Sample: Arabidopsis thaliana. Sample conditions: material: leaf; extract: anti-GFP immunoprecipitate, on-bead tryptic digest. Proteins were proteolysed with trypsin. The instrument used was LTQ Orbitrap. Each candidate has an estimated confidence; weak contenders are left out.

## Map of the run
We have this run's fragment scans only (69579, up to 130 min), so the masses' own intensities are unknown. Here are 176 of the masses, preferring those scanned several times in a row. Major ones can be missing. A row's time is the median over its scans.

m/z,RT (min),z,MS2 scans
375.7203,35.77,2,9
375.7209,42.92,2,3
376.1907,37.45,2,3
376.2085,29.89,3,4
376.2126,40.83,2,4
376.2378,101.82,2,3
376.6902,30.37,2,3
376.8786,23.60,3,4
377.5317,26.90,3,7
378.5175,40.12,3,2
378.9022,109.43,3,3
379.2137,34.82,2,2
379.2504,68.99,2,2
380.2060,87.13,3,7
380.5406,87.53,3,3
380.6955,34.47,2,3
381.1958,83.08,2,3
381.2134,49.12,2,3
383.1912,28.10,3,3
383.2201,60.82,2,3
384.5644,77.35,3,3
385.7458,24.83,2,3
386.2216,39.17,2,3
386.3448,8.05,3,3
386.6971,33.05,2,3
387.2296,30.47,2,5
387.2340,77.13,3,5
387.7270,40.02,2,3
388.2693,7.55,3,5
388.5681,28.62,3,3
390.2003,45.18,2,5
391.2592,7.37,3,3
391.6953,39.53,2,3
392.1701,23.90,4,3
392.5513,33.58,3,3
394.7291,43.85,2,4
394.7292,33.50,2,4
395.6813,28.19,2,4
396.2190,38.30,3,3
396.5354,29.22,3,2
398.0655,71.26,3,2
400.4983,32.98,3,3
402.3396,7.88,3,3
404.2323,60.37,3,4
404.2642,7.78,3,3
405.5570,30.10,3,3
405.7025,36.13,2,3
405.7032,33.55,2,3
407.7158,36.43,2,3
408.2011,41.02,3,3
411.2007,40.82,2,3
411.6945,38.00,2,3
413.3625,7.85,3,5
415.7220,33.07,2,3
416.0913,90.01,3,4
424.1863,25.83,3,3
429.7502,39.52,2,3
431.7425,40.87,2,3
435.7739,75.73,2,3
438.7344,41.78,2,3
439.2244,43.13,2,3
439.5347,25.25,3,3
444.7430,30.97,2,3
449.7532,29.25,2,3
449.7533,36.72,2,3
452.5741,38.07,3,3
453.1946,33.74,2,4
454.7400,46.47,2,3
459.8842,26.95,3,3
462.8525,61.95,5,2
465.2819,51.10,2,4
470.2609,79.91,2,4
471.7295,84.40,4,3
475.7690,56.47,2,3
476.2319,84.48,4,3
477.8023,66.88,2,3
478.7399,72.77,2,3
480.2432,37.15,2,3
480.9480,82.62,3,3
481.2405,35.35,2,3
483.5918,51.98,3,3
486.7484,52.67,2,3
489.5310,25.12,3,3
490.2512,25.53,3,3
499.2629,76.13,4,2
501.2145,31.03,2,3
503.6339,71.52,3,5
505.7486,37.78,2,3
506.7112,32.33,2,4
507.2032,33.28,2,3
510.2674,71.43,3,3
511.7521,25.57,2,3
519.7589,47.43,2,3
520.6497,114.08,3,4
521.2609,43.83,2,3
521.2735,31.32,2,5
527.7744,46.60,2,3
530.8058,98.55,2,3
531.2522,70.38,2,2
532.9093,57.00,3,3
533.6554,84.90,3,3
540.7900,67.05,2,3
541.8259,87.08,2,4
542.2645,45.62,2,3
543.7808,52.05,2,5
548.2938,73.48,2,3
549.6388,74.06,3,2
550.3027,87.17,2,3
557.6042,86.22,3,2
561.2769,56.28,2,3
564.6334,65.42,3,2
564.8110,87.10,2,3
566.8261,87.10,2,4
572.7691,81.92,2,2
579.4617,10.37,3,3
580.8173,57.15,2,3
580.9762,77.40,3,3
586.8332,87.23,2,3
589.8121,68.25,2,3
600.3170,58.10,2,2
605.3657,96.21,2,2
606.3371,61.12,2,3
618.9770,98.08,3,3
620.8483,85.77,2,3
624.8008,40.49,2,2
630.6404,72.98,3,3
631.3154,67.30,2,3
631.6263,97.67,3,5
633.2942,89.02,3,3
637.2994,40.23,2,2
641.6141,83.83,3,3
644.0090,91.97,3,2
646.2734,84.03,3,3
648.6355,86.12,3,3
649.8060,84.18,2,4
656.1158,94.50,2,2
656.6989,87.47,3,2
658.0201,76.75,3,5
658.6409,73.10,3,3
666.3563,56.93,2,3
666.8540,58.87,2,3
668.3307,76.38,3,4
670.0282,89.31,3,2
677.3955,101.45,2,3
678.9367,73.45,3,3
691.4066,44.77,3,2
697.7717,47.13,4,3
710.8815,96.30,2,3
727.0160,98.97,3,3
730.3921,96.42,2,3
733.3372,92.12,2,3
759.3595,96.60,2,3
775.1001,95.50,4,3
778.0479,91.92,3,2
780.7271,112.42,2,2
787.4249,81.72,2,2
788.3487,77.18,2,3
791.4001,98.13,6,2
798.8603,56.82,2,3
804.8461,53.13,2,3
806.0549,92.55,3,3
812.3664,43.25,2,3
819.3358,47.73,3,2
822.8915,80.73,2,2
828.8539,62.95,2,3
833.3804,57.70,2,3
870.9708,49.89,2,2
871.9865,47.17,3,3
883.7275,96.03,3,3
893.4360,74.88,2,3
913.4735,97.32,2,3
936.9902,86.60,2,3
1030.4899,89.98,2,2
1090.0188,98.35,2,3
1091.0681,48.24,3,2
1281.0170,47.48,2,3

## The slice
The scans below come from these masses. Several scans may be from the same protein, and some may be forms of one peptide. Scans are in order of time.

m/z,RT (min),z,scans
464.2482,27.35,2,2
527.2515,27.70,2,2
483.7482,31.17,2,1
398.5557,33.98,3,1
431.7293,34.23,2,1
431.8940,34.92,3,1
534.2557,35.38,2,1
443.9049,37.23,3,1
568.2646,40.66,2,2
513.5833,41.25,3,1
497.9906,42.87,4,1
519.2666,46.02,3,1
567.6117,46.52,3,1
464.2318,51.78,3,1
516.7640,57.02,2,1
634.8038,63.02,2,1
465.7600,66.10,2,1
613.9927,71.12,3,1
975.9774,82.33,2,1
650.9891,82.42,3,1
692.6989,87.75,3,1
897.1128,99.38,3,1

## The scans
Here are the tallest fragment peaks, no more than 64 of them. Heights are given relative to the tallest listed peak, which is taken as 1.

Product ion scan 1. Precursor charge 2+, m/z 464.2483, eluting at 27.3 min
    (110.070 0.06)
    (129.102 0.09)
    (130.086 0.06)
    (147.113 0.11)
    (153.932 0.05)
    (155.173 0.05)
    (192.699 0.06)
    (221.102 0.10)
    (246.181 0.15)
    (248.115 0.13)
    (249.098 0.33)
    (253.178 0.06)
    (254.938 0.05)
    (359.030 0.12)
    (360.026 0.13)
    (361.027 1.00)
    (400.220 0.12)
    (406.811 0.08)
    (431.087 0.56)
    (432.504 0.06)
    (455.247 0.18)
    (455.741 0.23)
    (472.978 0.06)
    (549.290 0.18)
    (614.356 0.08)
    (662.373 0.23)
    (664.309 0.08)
Ranking:
- QHISSEVK, probability 99%
From: Calponin-like domain protein (At1g20970, F4HWC3)
Identified fragments:
110.070	immonium H
129.102	y1-H2O
130.086	y1-NH3
147.113	y1
246.181	y2
248.115	b2-H2O
249.098	b2-NH3
400.220	y7++
455.247	prec-H2O++
455.741	prec-NH3++
549.290	y5
662.373	y6
664.309	b6-H2O

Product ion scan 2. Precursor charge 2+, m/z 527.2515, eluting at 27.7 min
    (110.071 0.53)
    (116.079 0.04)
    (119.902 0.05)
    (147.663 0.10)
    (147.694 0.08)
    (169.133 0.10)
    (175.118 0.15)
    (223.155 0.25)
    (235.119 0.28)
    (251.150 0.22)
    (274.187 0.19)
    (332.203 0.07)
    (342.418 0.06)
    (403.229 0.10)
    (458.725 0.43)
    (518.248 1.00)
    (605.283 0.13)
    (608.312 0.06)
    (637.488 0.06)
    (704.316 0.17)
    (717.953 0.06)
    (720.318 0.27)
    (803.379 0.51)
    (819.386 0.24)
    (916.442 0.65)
Ranking:
- HPVDSDEVR, probability 99%
From: Calponin-like domain protein (At1g20970, F4HWC3)
Identified fragments:
110.071	immonium H
175.118	y1
235.119	b2
274.187	y2
403.229	y3
458.725	y8++
518.248	y4
605.283	y5
720.318	y6
819.386	y7
916.442	y8

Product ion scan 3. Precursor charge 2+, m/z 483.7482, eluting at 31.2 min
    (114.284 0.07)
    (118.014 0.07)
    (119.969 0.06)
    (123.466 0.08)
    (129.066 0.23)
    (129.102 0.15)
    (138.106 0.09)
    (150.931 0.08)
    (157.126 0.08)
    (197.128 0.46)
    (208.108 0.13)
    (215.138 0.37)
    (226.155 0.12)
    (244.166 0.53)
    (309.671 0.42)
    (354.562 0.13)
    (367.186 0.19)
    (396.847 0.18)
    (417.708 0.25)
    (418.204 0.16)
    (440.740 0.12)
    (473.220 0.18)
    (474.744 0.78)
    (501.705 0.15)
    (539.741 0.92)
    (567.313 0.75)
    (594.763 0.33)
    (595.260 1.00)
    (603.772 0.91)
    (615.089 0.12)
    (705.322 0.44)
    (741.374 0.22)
Ranking:
- QPSSPPEPK, probability 90%
From: Dihydrolipoyllysine-residue acetyltransferase component 3 of pyruvate dehydrogenase complex, mitochondrial (At1g54220, Q5M729)
Identified fragments:
129.102	y1-H2O
208.108	b2-H2O
226.155	y2-H2O
244.166	y2
474.744	prec-H2O++
567.313	y5
705.322	b7-H2O
741.374	y7

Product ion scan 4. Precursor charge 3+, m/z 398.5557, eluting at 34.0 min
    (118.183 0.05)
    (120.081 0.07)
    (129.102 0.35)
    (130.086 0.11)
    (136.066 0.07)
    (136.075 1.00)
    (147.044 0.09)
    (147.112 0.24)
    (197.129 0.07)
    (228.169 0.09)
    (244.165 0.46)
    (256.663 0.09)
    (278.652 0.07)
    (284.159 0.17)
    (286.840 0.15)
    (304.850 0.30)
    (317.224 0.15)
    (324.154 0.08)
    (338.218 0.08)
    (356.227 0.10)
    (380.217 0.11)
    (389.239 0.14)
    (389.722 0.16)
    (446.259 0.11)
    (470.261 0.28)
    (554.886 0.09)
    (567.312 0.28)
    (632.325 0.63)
Ranking:
- VKQPSSPPEPK, probability 99%
From: Dihydrolipoyllysine-residue acetyltransferase component 3 of pyruvate dehydrogenase complex, mitochondrial (At1g54220, Q5M729)
Identified fragments:
129.102	y1-H2O
130.086	y1-NH3
147.112	y1
228.169	b2
244.165	y2
284.159	y5++
324.154	int(PPE)
338.218	b3-H2O
356.227	b3
470.261	y4
567.312	y5

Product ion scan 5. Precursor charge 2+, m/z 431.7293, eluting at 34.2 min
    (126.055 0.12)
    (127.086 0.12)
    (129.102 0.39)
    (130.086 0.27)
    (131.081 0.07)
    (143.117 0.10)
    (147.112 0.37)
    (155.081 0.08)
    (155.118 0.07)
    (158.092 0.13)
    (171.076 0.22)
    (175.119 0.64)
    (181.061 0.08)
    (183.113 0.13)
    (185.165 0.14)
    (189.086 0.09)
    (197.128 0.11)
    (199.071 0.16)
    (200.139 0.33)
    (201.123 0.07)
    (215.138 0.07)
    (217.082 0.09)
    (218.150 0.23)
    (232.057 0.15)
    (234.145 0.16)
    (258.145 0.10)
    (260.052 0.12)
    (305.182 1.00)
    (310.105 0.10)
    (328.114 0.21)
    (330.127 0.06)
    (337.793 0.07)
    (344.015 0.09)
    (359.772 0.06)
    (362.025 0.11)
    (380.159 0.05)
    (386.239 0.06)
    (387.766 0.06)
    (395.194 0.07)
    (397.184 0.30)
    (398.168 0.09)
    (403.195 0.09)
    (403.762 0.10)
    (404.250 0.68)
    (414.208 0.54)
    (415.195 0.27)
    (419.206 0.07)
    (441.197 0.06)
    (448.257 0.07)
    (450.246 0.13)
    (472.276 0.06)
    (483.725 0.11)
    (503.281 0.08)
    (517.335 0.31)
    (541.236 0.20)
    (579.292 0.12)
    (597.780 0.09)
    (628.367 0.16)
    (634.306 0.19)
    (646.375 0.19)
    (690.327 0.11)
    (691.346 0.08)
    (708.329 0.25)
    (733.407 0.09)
Ranking:
- ESELVSAK, probability 99%
From: Calponin-like domain protein (At1g20970, F4HWC3)
Identified fragments:
129.102	y1-H2O
130.086	y1-NH3
147.112	y1
189.086	a2
199.071	b2-H2O
200.139	y2-H2O
201.123	y2-NH3
217.082	b2
218.150	y2
258.145	int(VSA)
305.182	y3
328.114	b3-H2O
386.239	y4-H2O
404.250	y4
441.197	b4-H2O
517.335	y5
628.367	y6-H2O
646.375	y6
733.407	y7

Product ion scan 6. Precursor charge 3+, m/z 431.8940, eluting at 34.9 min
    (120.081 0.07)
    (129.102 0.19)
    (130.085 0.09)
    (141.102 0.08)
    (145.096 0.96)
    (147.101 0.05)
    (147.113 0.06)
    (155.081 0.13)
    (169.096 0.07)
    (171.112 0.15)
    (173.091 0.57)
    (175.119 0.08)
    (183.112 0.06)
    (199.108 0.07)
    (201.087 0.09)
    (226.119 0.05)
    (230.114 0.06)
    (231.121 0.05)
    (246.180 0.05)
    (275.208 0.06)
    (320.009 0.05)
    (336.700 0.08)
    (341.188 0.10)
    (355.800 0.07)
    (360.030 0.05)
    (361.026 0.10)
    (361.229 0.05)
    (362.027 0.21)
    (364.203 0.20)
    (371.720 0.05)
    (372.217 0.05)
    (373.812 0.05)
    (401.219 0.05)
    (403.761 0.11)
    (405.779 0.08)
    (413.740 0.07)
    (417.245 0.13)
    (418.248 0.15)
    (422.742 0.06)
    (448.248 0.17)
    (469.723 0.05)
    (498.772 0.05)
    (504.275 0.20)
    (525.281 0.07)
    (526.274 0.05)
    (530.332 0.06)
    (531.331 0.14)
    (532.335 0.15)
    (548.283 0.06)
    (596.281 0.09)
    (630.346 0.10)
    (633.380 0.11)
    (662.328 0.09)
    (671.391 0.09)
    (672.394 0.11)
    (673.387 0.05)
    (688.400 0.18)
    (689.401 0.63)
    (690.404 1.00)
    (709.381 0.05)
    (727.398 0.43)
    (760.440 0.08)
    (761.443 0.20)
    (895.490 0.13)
Ranking:
- AEPTPAPPKEEK, probability 99%
From: Dihydrolipoyllysine-residue acetyltransferase component 3 of pyruvate dehydrogenase complex, mitochondrial (At1g54220, Q5M729)
Identified fragments:
129.102	y1-H2O
130.085	y1-NH3
147.113	y1
173.091	a2
201.087	b2
364.203	y6++
448.248	y8++
498.772	y9++
630.346	y5
709.381	y6-H2O
727.398	y6
895.490	y8

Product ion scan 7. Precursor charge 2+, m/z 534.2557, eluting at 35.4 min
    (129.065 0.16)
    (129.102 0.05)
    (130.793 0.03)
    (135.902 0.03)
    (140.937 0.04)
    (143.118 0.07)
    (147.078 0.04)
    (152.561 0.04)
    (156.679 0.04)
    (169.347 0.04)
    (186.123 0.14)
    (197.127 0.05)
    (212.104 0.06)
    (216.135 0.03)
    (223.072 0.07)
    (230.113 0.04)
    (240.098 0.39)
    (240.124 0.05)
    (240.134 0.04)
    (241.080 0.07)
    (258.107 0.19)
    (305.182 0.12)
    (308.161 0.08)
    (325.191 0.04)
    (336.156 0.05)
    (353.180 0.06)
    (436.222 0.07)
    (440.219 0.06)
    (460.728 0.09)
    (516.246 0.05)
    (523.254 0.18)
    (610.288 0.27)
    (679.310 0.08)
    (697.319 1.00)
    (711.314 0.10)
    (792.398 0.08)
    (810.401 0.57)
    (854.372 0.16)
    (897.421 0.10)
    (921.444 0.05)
Ranking:
- EQISSSMGTK, probability 99%
From: Calponin-like domain protein (At1g20970, F4HWC3)
Identified fragments:
129.102	y1-H2O
230.113	a2
240.098	b2-H2O
241.080	b2-NH3
258.107	b2
305.182	y3
353.180	b3-H2O
436.222	y4
440.219	b4-H2O
460.728	y9-H2O++
523.254	y5
610.288	y6
679.310	y7-H2O
697.319	y7
792.398	y8-H2O
810.401	y8

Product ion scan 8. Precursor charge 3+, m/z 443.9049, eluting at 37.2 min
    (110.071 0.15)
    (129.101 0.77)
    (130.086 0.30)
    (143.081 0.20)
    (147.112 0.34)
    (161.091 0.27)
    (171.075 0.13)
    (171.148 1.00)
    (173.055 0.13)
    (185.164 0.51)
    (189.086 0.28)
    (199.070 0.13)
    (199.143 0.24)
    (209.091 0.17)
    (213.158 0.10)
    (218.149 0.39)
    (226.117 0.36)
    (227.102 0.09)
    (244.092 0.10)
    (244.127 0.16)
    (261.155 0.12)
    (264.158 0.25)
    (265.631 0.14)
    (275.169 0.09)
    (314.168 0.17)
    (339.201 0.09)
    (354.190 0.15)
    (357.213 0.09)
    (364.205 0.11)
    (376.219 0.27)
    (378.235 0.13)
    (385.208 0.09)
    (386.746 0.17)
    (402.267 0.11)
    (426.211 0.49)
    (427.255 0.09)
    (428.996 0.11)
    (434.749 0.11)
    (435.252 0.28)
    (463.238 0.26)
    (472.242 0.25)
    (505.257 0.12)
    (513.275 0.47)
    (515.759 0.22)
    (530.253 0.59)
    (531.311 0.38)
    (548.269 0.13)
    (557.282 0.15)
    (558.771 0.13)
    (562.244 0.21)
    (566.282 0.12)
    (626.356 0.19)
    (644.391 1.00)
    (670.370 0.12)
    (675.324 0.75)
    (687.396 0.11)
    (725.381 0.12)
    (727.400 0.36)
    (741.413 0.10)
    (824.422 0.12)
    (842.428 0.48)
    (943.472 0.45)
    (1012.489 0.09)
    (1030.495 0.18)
Ranking:
- VVTSTDTIHTGAK, probability 99%
From: Calponin-like domain protein (At1g20970, F4HWC3)
Identified fragments:
110.071	immonium H
129.101	y1-H2O
130.086	y1-NH3
147.112	y1
171.148	a2
199.143	b2
218.149	y2
275.169	y3
364.205	y7++
376.219	y4
463.238	y9-H2O++
472.242	y9++
513.275	y5
515.759	y10++
557.282	y11-H2O++
566.282	y11++
626.356	y6
727.400	y7
824.422	y8-H2O
842.428	y8
943.472	y9
1012.489	y10-H2O

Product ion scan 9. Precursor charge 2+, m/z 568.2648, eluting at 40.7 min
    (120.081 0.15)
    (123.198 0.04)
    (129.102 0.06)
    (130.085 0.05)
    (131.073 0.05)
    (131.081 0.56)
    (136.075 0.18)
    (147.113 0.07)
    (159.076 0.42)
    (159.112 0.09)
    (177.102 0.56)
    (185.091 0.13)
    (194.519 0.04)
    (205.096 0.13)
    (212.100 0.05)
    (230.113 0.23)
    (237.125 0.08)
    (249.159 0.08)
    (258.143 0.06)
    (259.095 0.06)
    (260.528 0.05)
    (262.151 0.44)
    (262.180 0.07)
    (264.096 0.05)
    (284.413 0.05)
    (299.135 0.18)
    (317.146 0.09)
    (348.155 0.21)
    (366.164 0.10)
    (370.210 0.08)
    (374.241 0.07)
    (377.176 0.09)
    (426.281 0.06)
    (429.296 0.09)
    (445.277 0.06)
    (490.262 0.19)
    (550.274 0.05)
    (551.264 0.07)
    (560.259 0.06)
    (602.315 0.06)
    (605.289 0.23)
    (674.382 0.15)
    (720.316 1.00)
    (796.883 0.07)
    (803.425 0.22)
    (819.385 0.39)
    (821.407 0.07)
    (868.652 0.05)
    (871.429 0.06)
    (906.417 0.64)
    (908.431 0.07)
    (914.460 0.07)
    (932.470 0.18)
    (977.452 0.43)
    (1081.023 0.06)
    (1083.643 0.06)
Ranking:
- SAASVDDIDSR, probability 99%
From: Calponin-like domain protein (At1g20970, F4HWC3)
Identified fragments:
131.081	a2
159.076	b2
212.100	b3-H2O
230.113	b3
258.143	int(ASV)
262.151	y2
299.135	b4-H2O
317.146	b4
377.176	y3
490.262	y4
605.289	y5
720.316	y6
819.385	y7
906.417	y8
977.452	y9

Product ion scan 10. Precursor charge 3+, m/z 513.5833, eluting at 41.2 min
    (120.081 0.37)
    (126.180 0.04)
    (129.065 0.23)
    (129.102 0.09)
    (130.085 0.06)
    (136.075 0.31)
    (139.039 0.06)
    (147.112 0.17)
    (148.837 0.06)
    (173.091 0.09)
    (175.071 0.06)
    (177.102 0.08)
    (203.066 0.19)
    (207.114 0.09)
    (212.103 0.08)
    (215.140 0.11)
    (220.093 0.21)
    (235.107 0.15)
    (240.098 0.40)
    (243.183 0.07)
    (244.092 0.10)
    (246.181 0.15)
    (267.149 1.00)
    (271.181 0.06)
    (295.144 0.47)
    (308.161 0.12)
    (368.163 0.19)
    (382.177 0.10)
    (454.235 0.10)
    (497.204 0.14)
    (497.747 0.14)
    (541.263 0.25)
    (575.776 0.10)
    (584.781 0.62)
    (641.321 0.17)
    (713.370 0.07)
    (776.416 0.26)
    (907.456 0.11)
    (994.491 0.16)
Compared with scan 7, the neutral mass is about 471.23 Da heavier. Shifted by that mass: that scan's y3 to 776.416 (y7 here), y4 to 907.456 (y8 here), y5 to 994.491 (y9 here).
Ranking:
- EQISSSMGTKDEVK, probability 99%
From: Calponin-like domain protein (At1g20970, F4HWC3)
Identified fragments:
129.102	y1-H2O
130.085	y1-NH3
147.112	y1
240.098	b2-H2O
246.181	y2
454.235	y8++
497.747	y9++
541.263	y10++
575.776	y11-H2O++
584.781	y11++
641.321	y12++
776.416	y7
907.456	y8
994.491	y9

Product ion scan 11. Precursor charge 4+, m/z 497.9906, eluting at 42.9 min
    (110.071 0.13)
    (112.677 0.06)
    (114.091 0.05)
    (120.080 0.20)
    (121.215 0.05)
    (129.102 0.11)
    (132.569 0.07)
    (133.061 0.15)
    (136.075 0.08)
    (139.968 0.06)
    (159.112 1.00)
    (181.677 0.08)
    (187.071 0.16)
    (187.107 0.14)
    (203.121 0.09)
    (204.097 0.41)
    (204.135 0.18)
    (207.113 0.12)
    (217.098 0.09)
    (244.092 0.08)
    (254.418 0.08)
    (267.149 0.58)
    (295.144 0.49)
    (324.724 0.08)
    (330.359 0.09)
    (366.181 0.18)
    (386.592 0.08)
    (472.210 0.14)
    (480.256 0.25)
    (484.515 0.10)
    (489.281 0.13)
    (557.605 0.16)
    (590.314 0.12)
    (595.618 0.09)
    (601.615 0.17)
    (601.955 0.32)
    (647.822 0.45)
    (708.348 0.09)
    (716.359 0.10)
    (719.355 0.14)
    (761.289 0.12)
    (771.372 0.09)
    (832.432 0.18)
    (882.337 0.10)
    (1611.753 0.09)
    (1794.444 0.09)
Ranking:
- SVDQQHPGNGHLESGLEGK, probability 90%
From: Calponin-like domain protein (At1g20970, F4HWC3)
Identified fragments:
110.071	immonium H
129.102	y1-H2O
159.112	a2
187.107	b2
204.135	y2
590.314	y6
601.615	y17+++
601.955	y17+++ isotope
647.822	y13++
716.359	y14++
719.355	y7
771.372	y15-H2O++
832.432	y8

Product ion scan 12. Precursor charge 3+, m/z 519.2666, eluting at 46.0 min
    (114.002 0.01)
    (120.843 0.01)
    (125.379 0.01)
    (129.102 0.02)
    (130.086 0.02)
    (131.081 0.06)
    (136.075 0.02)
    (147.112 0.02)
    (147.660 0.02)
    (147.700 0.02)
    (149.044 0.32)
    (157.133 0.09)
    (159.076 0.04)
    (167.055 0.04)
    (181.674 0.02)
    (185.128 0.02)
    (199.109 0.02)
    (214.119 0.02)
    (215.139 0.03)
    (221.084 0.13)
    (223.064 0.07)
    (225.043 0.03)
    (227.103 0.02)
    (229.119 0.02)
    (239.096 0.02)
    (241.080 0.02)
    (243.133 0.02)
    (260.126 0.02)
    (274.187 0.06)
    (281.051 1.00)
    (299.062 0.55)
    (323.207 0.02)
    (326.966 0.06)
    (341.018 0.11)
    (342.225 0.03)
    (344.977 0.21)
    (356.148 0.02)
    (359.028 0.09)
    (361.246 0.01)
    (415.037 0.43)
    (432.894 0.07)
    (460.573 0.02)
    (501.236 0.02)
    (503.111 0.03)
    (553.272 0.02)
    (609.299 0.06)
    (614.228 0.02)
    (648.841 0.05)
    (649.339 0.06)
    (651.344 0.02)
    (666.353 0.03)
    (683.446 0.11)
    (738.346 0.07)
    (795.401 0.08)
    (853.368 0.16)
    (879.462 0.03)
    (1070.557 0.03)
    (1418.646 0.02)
Ranking:
- SATPEEEEPPKLTK, probability 90%
From: Calponin-like domain protein (At1g20970, F4HWC3)
Identified fragments:
129.102	y1-H2O
130.086	y1-NH3
131.081	a2
147.112	y1
159.076	b2
260.126	b3
342.225	y6++
361.246	y3
432.894	y11+++
648.841	y11++
649.339	y11++ isotope
683.446	y6
1070.557	y9

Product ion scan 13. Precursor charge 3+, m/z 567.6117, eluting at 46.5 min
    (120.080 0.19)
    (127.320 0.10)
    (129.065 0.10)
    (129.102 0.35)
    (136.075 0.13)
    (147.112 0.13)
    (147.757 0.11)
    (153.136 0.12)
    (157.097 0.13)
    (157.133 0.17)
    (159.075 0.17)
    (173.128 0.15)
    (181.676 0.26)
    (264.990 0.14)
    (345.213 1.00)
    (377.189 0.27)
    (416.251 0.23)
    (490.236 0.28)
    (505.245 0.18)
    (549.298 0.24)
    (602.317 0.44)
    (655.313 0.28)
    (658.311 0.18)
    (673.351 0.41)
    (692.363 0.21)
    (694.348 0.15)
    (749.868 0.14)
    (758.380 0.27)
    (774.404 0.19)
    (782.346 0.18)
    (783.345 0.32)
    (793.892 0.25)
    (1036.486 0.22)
Ranking:
- FKDYTPSSTADAAPTK as its M+1 isotope, probability 90%
From: Dihydrolipoyllysine-residue acetyltransferase component 3 of pyruvate dehydrogenase complex, mitochondrial (At1g54220, Q5M729)
Identified fragments:
120.080	immonium F
129.102	y1-H2O
136.075	immonium Y
147.112	y1
345.213	y3
416.251	y4
602.317	y6
655.313	b5
673.351	y7
774.404	y8

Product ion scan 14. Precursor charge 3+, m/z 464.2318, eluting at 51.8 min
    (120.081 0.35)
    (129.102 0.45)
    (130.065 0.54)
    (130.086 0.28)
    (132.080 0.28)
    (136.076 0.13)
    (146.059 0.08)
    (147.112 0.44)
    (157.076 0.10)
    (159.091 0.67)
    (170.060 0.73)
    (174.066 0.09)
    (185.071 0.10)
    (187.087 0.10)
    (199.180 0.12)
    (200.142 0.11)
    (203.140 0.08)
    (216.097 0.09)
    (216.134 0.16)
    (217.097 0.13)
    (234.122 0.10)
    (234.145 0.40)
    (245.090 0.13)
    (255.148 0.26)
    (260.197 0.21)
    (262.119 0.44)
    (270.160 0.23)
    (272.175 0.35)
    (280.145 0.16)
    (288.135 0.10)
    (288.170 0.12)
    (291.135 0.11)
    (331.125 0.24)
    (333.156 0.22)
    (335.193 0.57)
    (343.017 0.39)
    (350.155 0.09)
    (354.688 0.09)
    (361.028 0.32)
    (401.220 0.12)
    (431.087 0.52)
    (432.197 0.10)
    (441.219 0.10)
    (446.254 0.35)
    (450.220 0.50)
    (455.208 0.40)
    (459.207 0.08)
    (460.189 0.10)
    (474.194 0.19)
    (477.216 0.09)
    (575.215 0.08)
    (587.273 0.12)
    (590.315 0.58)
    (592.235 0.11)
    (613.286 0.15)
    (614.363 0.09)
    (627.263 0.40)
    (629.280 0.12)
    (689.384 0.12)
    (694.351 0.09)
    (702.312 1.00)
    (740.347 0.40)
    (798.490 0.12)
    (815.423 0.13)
Ranking:
- SDRDLDVSQDLK, probability 99%
From: Calponin-like domain protein (At1g20970, F4HWC3)
Identified fragments:
129.102	y1-H2O
130.086	y1-NH3
147.112	y1
260.197	y2
474.194	b4
587.273	b5
590.315	y5
689.384	y6
702.312	b6

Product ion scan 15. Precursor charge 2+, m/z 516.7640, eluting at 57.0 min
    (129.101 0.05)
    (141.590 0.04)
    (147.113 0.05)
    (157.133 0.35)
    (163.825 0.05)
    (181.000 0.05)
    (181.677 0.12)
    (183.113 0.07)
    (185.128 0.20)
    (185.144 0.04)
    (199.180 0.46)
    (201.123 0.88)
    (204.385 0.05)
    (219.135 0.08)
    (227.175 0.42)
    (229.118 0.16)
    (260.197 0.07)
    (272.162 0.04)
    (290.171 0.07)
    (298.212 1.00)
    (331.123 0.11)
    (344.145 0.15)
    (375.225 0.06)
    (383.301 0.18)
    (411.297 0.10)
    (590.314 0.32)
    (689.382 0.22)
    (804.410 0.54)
Compared with scan 14, this peptide measures about 358.16 Da lighter. Recurring here: that scan's y1, y2, y5 and y6. Shifted by that mass: that scan's b5 to 229.118 (b2 here), b6 to 344.145 (b3 here).
Ranking:
- DLDVSQDLK, probability 99%
From: Calponin-like domain protein (At1g20970, F4HWC3)
Identified fragments:
129.101	y1-H2O
147.113	y1
201.123	a2
229.118	b2
260.197	y2
331.123	int(SQD)
344.145	b3
375.225	y3
590.314	y5
689.382	y6
804.410	y7

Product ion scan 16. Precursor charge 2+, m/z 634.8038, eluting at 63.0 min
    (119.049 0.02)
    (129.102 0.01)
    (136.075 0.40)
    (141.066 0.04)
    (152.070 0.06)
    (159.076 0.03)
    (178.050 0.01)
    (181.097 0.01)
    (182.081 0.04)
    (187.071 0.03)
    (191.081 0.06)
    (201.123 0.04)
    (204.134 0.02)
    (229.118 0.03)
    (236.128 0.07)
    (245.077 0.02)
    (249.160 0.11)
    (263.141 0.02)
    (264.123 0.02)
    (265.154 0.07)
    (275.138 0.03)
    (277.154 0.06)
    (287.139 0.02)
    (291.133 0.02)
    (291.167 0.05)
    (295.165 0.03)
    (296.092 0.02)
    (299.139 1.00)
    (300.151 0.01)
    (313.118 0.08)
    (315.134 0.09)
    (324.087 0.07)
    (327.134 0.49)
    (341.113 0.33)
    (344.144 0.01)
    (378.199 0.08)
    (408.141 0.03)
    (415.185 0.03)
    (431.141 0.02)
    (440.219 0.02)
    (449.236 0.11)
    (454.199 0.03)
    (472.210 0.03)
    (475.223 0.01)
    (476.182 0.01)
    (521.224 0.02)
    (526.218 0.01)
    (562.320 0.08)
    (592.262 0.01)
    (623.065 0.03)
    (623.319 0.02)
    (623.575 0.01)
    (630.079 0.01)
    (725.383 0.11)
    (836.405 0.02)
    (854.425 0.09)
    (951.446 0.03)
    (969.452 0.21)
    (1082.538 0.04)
Ranking:
- ADIDEYLASSGK, probability 99%
From: Dihydrolipoyllysine-residue acetyltransferase component 3 of pyruvate dehydrogenase complex, mitochondrial (At1g54220, Q5M729)
Identified fragments:
129.102	y1-H2O
136.075	immonium Y
159.076	a2
187.071	b2
204.134	y2
291.167	y3
344.144	int(DID)
378.199	y4
408.141	int(DEY)
415.185	b4
449.236	y5
521.224	int(IDEY)
526.218	b5-H2O
562.320	y6
725.383	y7
854.425	y8
951.446	y9-H2O
969.452	y9
1082.538	y10

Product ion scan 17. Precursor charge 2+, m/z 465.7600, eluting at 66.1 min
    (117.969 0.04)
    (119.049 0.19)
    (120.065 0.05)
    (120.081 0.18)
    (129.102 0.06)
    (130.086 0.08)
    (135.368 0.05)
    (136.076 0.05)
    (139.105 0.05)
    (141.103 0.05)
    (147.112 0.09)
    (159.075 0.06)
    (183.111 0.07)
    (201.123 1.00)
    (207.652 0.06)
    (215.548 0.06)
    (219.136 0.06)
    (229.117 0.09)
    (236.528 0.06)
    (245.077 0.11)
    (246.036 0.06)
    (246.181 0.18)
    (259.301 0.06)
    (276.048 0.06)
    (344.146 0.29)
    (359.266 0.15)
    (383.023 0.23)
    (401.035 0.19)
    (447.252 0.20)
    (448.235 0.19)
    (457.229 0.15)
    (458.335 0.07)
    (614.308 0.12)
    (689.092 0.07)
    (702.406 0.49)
Ranking:
- DLDEVLVK, probability 99%
From: Peptidyl-prolyl cis-trans isomerase FKBP62 (FKBP62, Q38931)
Identified fragments:
129.102	y1-H2O
130.086	y1-NH3
147.112	y1
201.123	a2
229.117	b2
245.077	int(DE)
246.181	y2
344.146	b3
359.266	y3
457.229	int(LDEV)
458.335	y4
702.406	y6

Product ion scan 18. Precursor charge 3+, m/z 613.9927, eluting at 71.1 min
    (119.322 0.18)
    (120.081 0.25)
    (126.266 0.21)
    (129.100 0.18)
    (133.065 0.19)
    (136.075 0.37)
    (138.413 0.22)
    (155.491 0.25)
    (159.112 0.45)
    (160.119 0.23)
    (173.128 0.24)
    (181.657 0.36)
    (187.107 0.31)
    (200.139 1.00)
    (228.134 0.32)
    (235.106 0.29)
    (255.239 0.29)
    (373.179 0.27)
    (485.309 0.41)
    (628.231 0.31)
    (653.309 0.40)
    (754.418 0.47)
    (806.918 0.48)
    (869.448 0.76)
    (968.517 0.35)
Ranking:
- NLTVNSELVDGHTGGVVK as its M+1 isotope, probability 90%
From: COP1-interacting protein 4 (CIP4, Q9C5U5)
Identified fragments:
129.100	y1-H2O
173.128	y3++
200.139	a2
228.134	b2
754.418	y8
869.448	y9
968.517	y10

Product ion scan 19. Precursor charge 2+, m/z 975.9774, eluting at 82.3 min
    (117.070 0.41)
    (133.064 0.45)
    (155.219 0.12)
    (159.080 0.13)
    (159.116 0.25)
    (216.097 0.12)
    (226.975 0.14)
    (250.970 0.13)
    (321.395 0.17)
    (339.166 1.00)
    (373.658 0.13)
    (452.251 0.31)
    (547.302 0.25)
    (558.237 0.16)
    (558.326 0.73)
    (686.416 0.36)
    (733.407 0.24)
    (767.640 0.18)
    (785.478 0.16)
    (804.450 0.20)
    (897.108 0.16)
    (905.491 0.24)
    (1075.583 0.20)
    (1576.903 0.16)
Ranking:
- SSINTDEEVATASVASEIK, probability 90%
From: Calponin-like domain protein (At1g20970, F4HWC3)
Identified fragments:
547.302	y5
733.407	y7
804.450	y8
905.491	y9
1075.583	y11

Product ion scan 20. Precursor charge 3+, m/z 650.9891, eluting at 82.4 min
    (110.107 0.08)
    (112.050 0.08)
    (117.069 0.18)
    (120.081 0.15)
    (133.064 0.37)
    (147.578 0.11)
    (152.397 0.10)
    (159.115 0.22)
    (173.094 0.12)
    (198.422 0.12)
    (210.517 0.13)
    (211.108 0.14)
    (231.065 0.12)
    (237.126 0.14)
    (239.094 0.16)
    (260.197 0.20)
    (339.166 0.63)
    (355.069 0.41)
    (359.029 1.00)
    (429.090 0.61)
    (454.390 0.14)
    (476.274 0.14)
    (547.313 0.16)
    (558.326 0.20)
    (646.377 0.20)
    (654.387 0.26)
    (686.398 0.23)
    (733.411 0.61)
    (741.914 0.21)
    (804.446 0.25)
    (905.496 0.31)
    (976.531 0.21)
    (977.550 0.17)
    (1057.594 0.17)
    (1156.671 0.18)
Same neutral mass as scan 19, at another charge and at about the same time. Recurring here: that scan's y5, y7, y8 and y9.
Ranking:
- SSINTDEEVATASVASEIK, probability 90%
From: Calponin-like domain protein (At1g20970, F4HWC3)
Identified fragments:
260.197	y2
476.274	y4
547.313	y5
646.377	y6
733.411	y7
804.446	y8
905.496	y9
976.531	y10
1057.594	y11-H2O

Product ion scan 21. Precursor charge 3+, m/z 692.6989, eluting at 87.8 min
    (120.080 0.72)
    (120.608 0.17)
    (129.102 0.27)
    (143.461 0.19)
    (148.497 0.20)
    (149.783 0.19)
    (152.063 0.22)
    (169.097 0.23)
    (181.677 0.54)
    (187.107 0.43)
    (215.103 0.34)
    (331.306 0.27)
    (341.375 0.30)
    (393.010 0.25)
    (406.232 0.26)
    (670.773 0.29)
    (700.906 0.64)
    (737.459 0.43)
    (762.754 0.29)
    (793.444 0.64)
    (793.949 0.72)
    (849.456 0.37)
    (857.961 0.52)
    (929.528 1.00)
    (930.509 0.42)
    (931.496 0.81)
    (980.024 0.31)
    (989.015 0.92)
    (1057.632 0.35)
Ranking:
- VDFENATEIKPEVVVSATK, probability 90%
From: Calponin-like domain protein (At1g20970, F4HWC3)
Identified fragments:
120.080	immonium F
129.102	y1-H2O
187.107	a2
215.103	b2
406.232	y4
700.906	y13++
793.444	y15++
793.949	y15++ isotope
849.456	y16-NH3++
857.961	y16++
929.528	y9
931.496	y17++
980.024	y18-H2O++
989.015	y18++
1057.632	y10

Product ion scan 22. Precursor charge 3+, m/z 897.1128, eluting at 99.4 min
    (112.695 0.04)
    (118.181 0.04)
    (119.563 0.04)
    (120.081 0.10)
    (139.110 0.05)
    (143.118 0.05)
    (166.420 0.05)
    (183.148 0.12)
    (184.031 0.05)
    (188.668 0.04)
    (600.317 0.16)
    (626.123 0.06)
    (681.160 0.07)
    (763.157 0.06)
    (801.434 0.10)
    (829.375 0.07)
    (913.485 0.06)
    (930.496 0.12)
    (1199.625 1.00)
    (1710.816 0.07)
Ranking:
- GIFTSEETATENPIPTAETVVETPR, probability 60%
From: Calponin-like domain protein (At1g20970, F4HWC3), if the peptide is right
Identified fragments:
120.081	immonium F
143.118	a2
600.317	y11++
801.434	y7
930.496	y8
1199.625	y11

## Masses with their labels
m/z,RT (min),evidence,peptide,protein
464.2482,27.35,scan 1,QHISSEVK,Calponin-like domain protein (F4HWC3)
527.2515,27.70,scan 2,HPVDSDEVR,Calponin-like domain protein (F4HWC3)
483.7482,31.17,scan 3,QPSSPPEPK,At1g54220
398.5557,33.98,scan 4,VKQPSSPPEPK,At1g54220
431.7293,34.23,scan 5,ESELVSAK,Calponin-like domain protein (F4HWC3)
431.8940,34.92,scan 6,AEPTPAPPKEEK,At1g54220
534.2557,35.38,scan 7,EQISSSMGTK,Calponin-like domain protein (F4HWC3)
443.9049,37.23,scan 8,VVTSTDTIHTGAK,Calponin-like domain protein (F4HWC3)
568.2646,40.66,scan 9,SAASVDDIDSR,Calponin-like domain protein (F4HWC3)
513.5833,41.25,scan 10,EQISSSMGTKDEVK,Calponin-like domain protein (F4HWC3)
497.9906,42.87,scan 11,SVDQQHPGNGHLESGLEGK,Calponin-like domain protein (F4HWC3)
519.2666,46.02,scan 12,SATPEEEEPPKLTK,Calponin-like domain protein (F4HWC3)
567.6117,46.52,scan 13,FKDYTPSSTADAAPTK as its M+1 isotope,At1g54220
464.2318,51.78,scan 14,SDRDLDVSQDLK,Calponin-like domain protein (F4HWC3)
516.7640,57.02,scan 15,DLDVSQDLK,Calponin-like domain protein (F4HWC3)
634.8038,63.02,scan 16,ADIDEYLASSGK,At1g54220
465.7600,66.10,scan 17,DLDEVLVK,FKBP62
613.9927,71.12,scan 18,NLTVNSELVDGHTGGVVK as its M+1 isotope,CIP4
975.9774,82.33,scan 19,SSINTDEEVATASVASEIK,Calponin-like domain protein (F4HWC3)
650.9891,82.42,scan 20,SSINTDEEVATASVASEIK,Calponin-like domain protein (F4HWC3)
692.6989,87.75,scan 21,VDFENATEIKPEVVVSATK,Calponin-like domain protein (F4HWC3)
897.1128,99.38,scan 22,GIFTSEETATENPIPTAETVVETPR (uncertain),"Calponin-like domain protein (F4HWC3), if the peptide is right"

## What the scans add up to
- Scans 1, 2, 5, 7, 8, 9, 10, 11, 12, 14, 15, 19, 20 and 21: 13 peptides of Calponin-like domain protein (At1g20970, F4HWC3). These scans cover residues 16-34, 147-165, 219-230, 238-254, 427-434, 695-713, 723-735, 870-880, 913-926 and 1168-1181 of its 1364 residues. Scan 22 may belong here too.
- Scans 3, 4, 6, 13 and 16: 5 peptides of Dihydrolipoyllysine-residue acetyltransferase component 3 of pyruvate dehydrogenase complex, mitochondrial (At1g54220, Q5M729). These scans cover residues 196-234 and 279-290 of its 539 residues.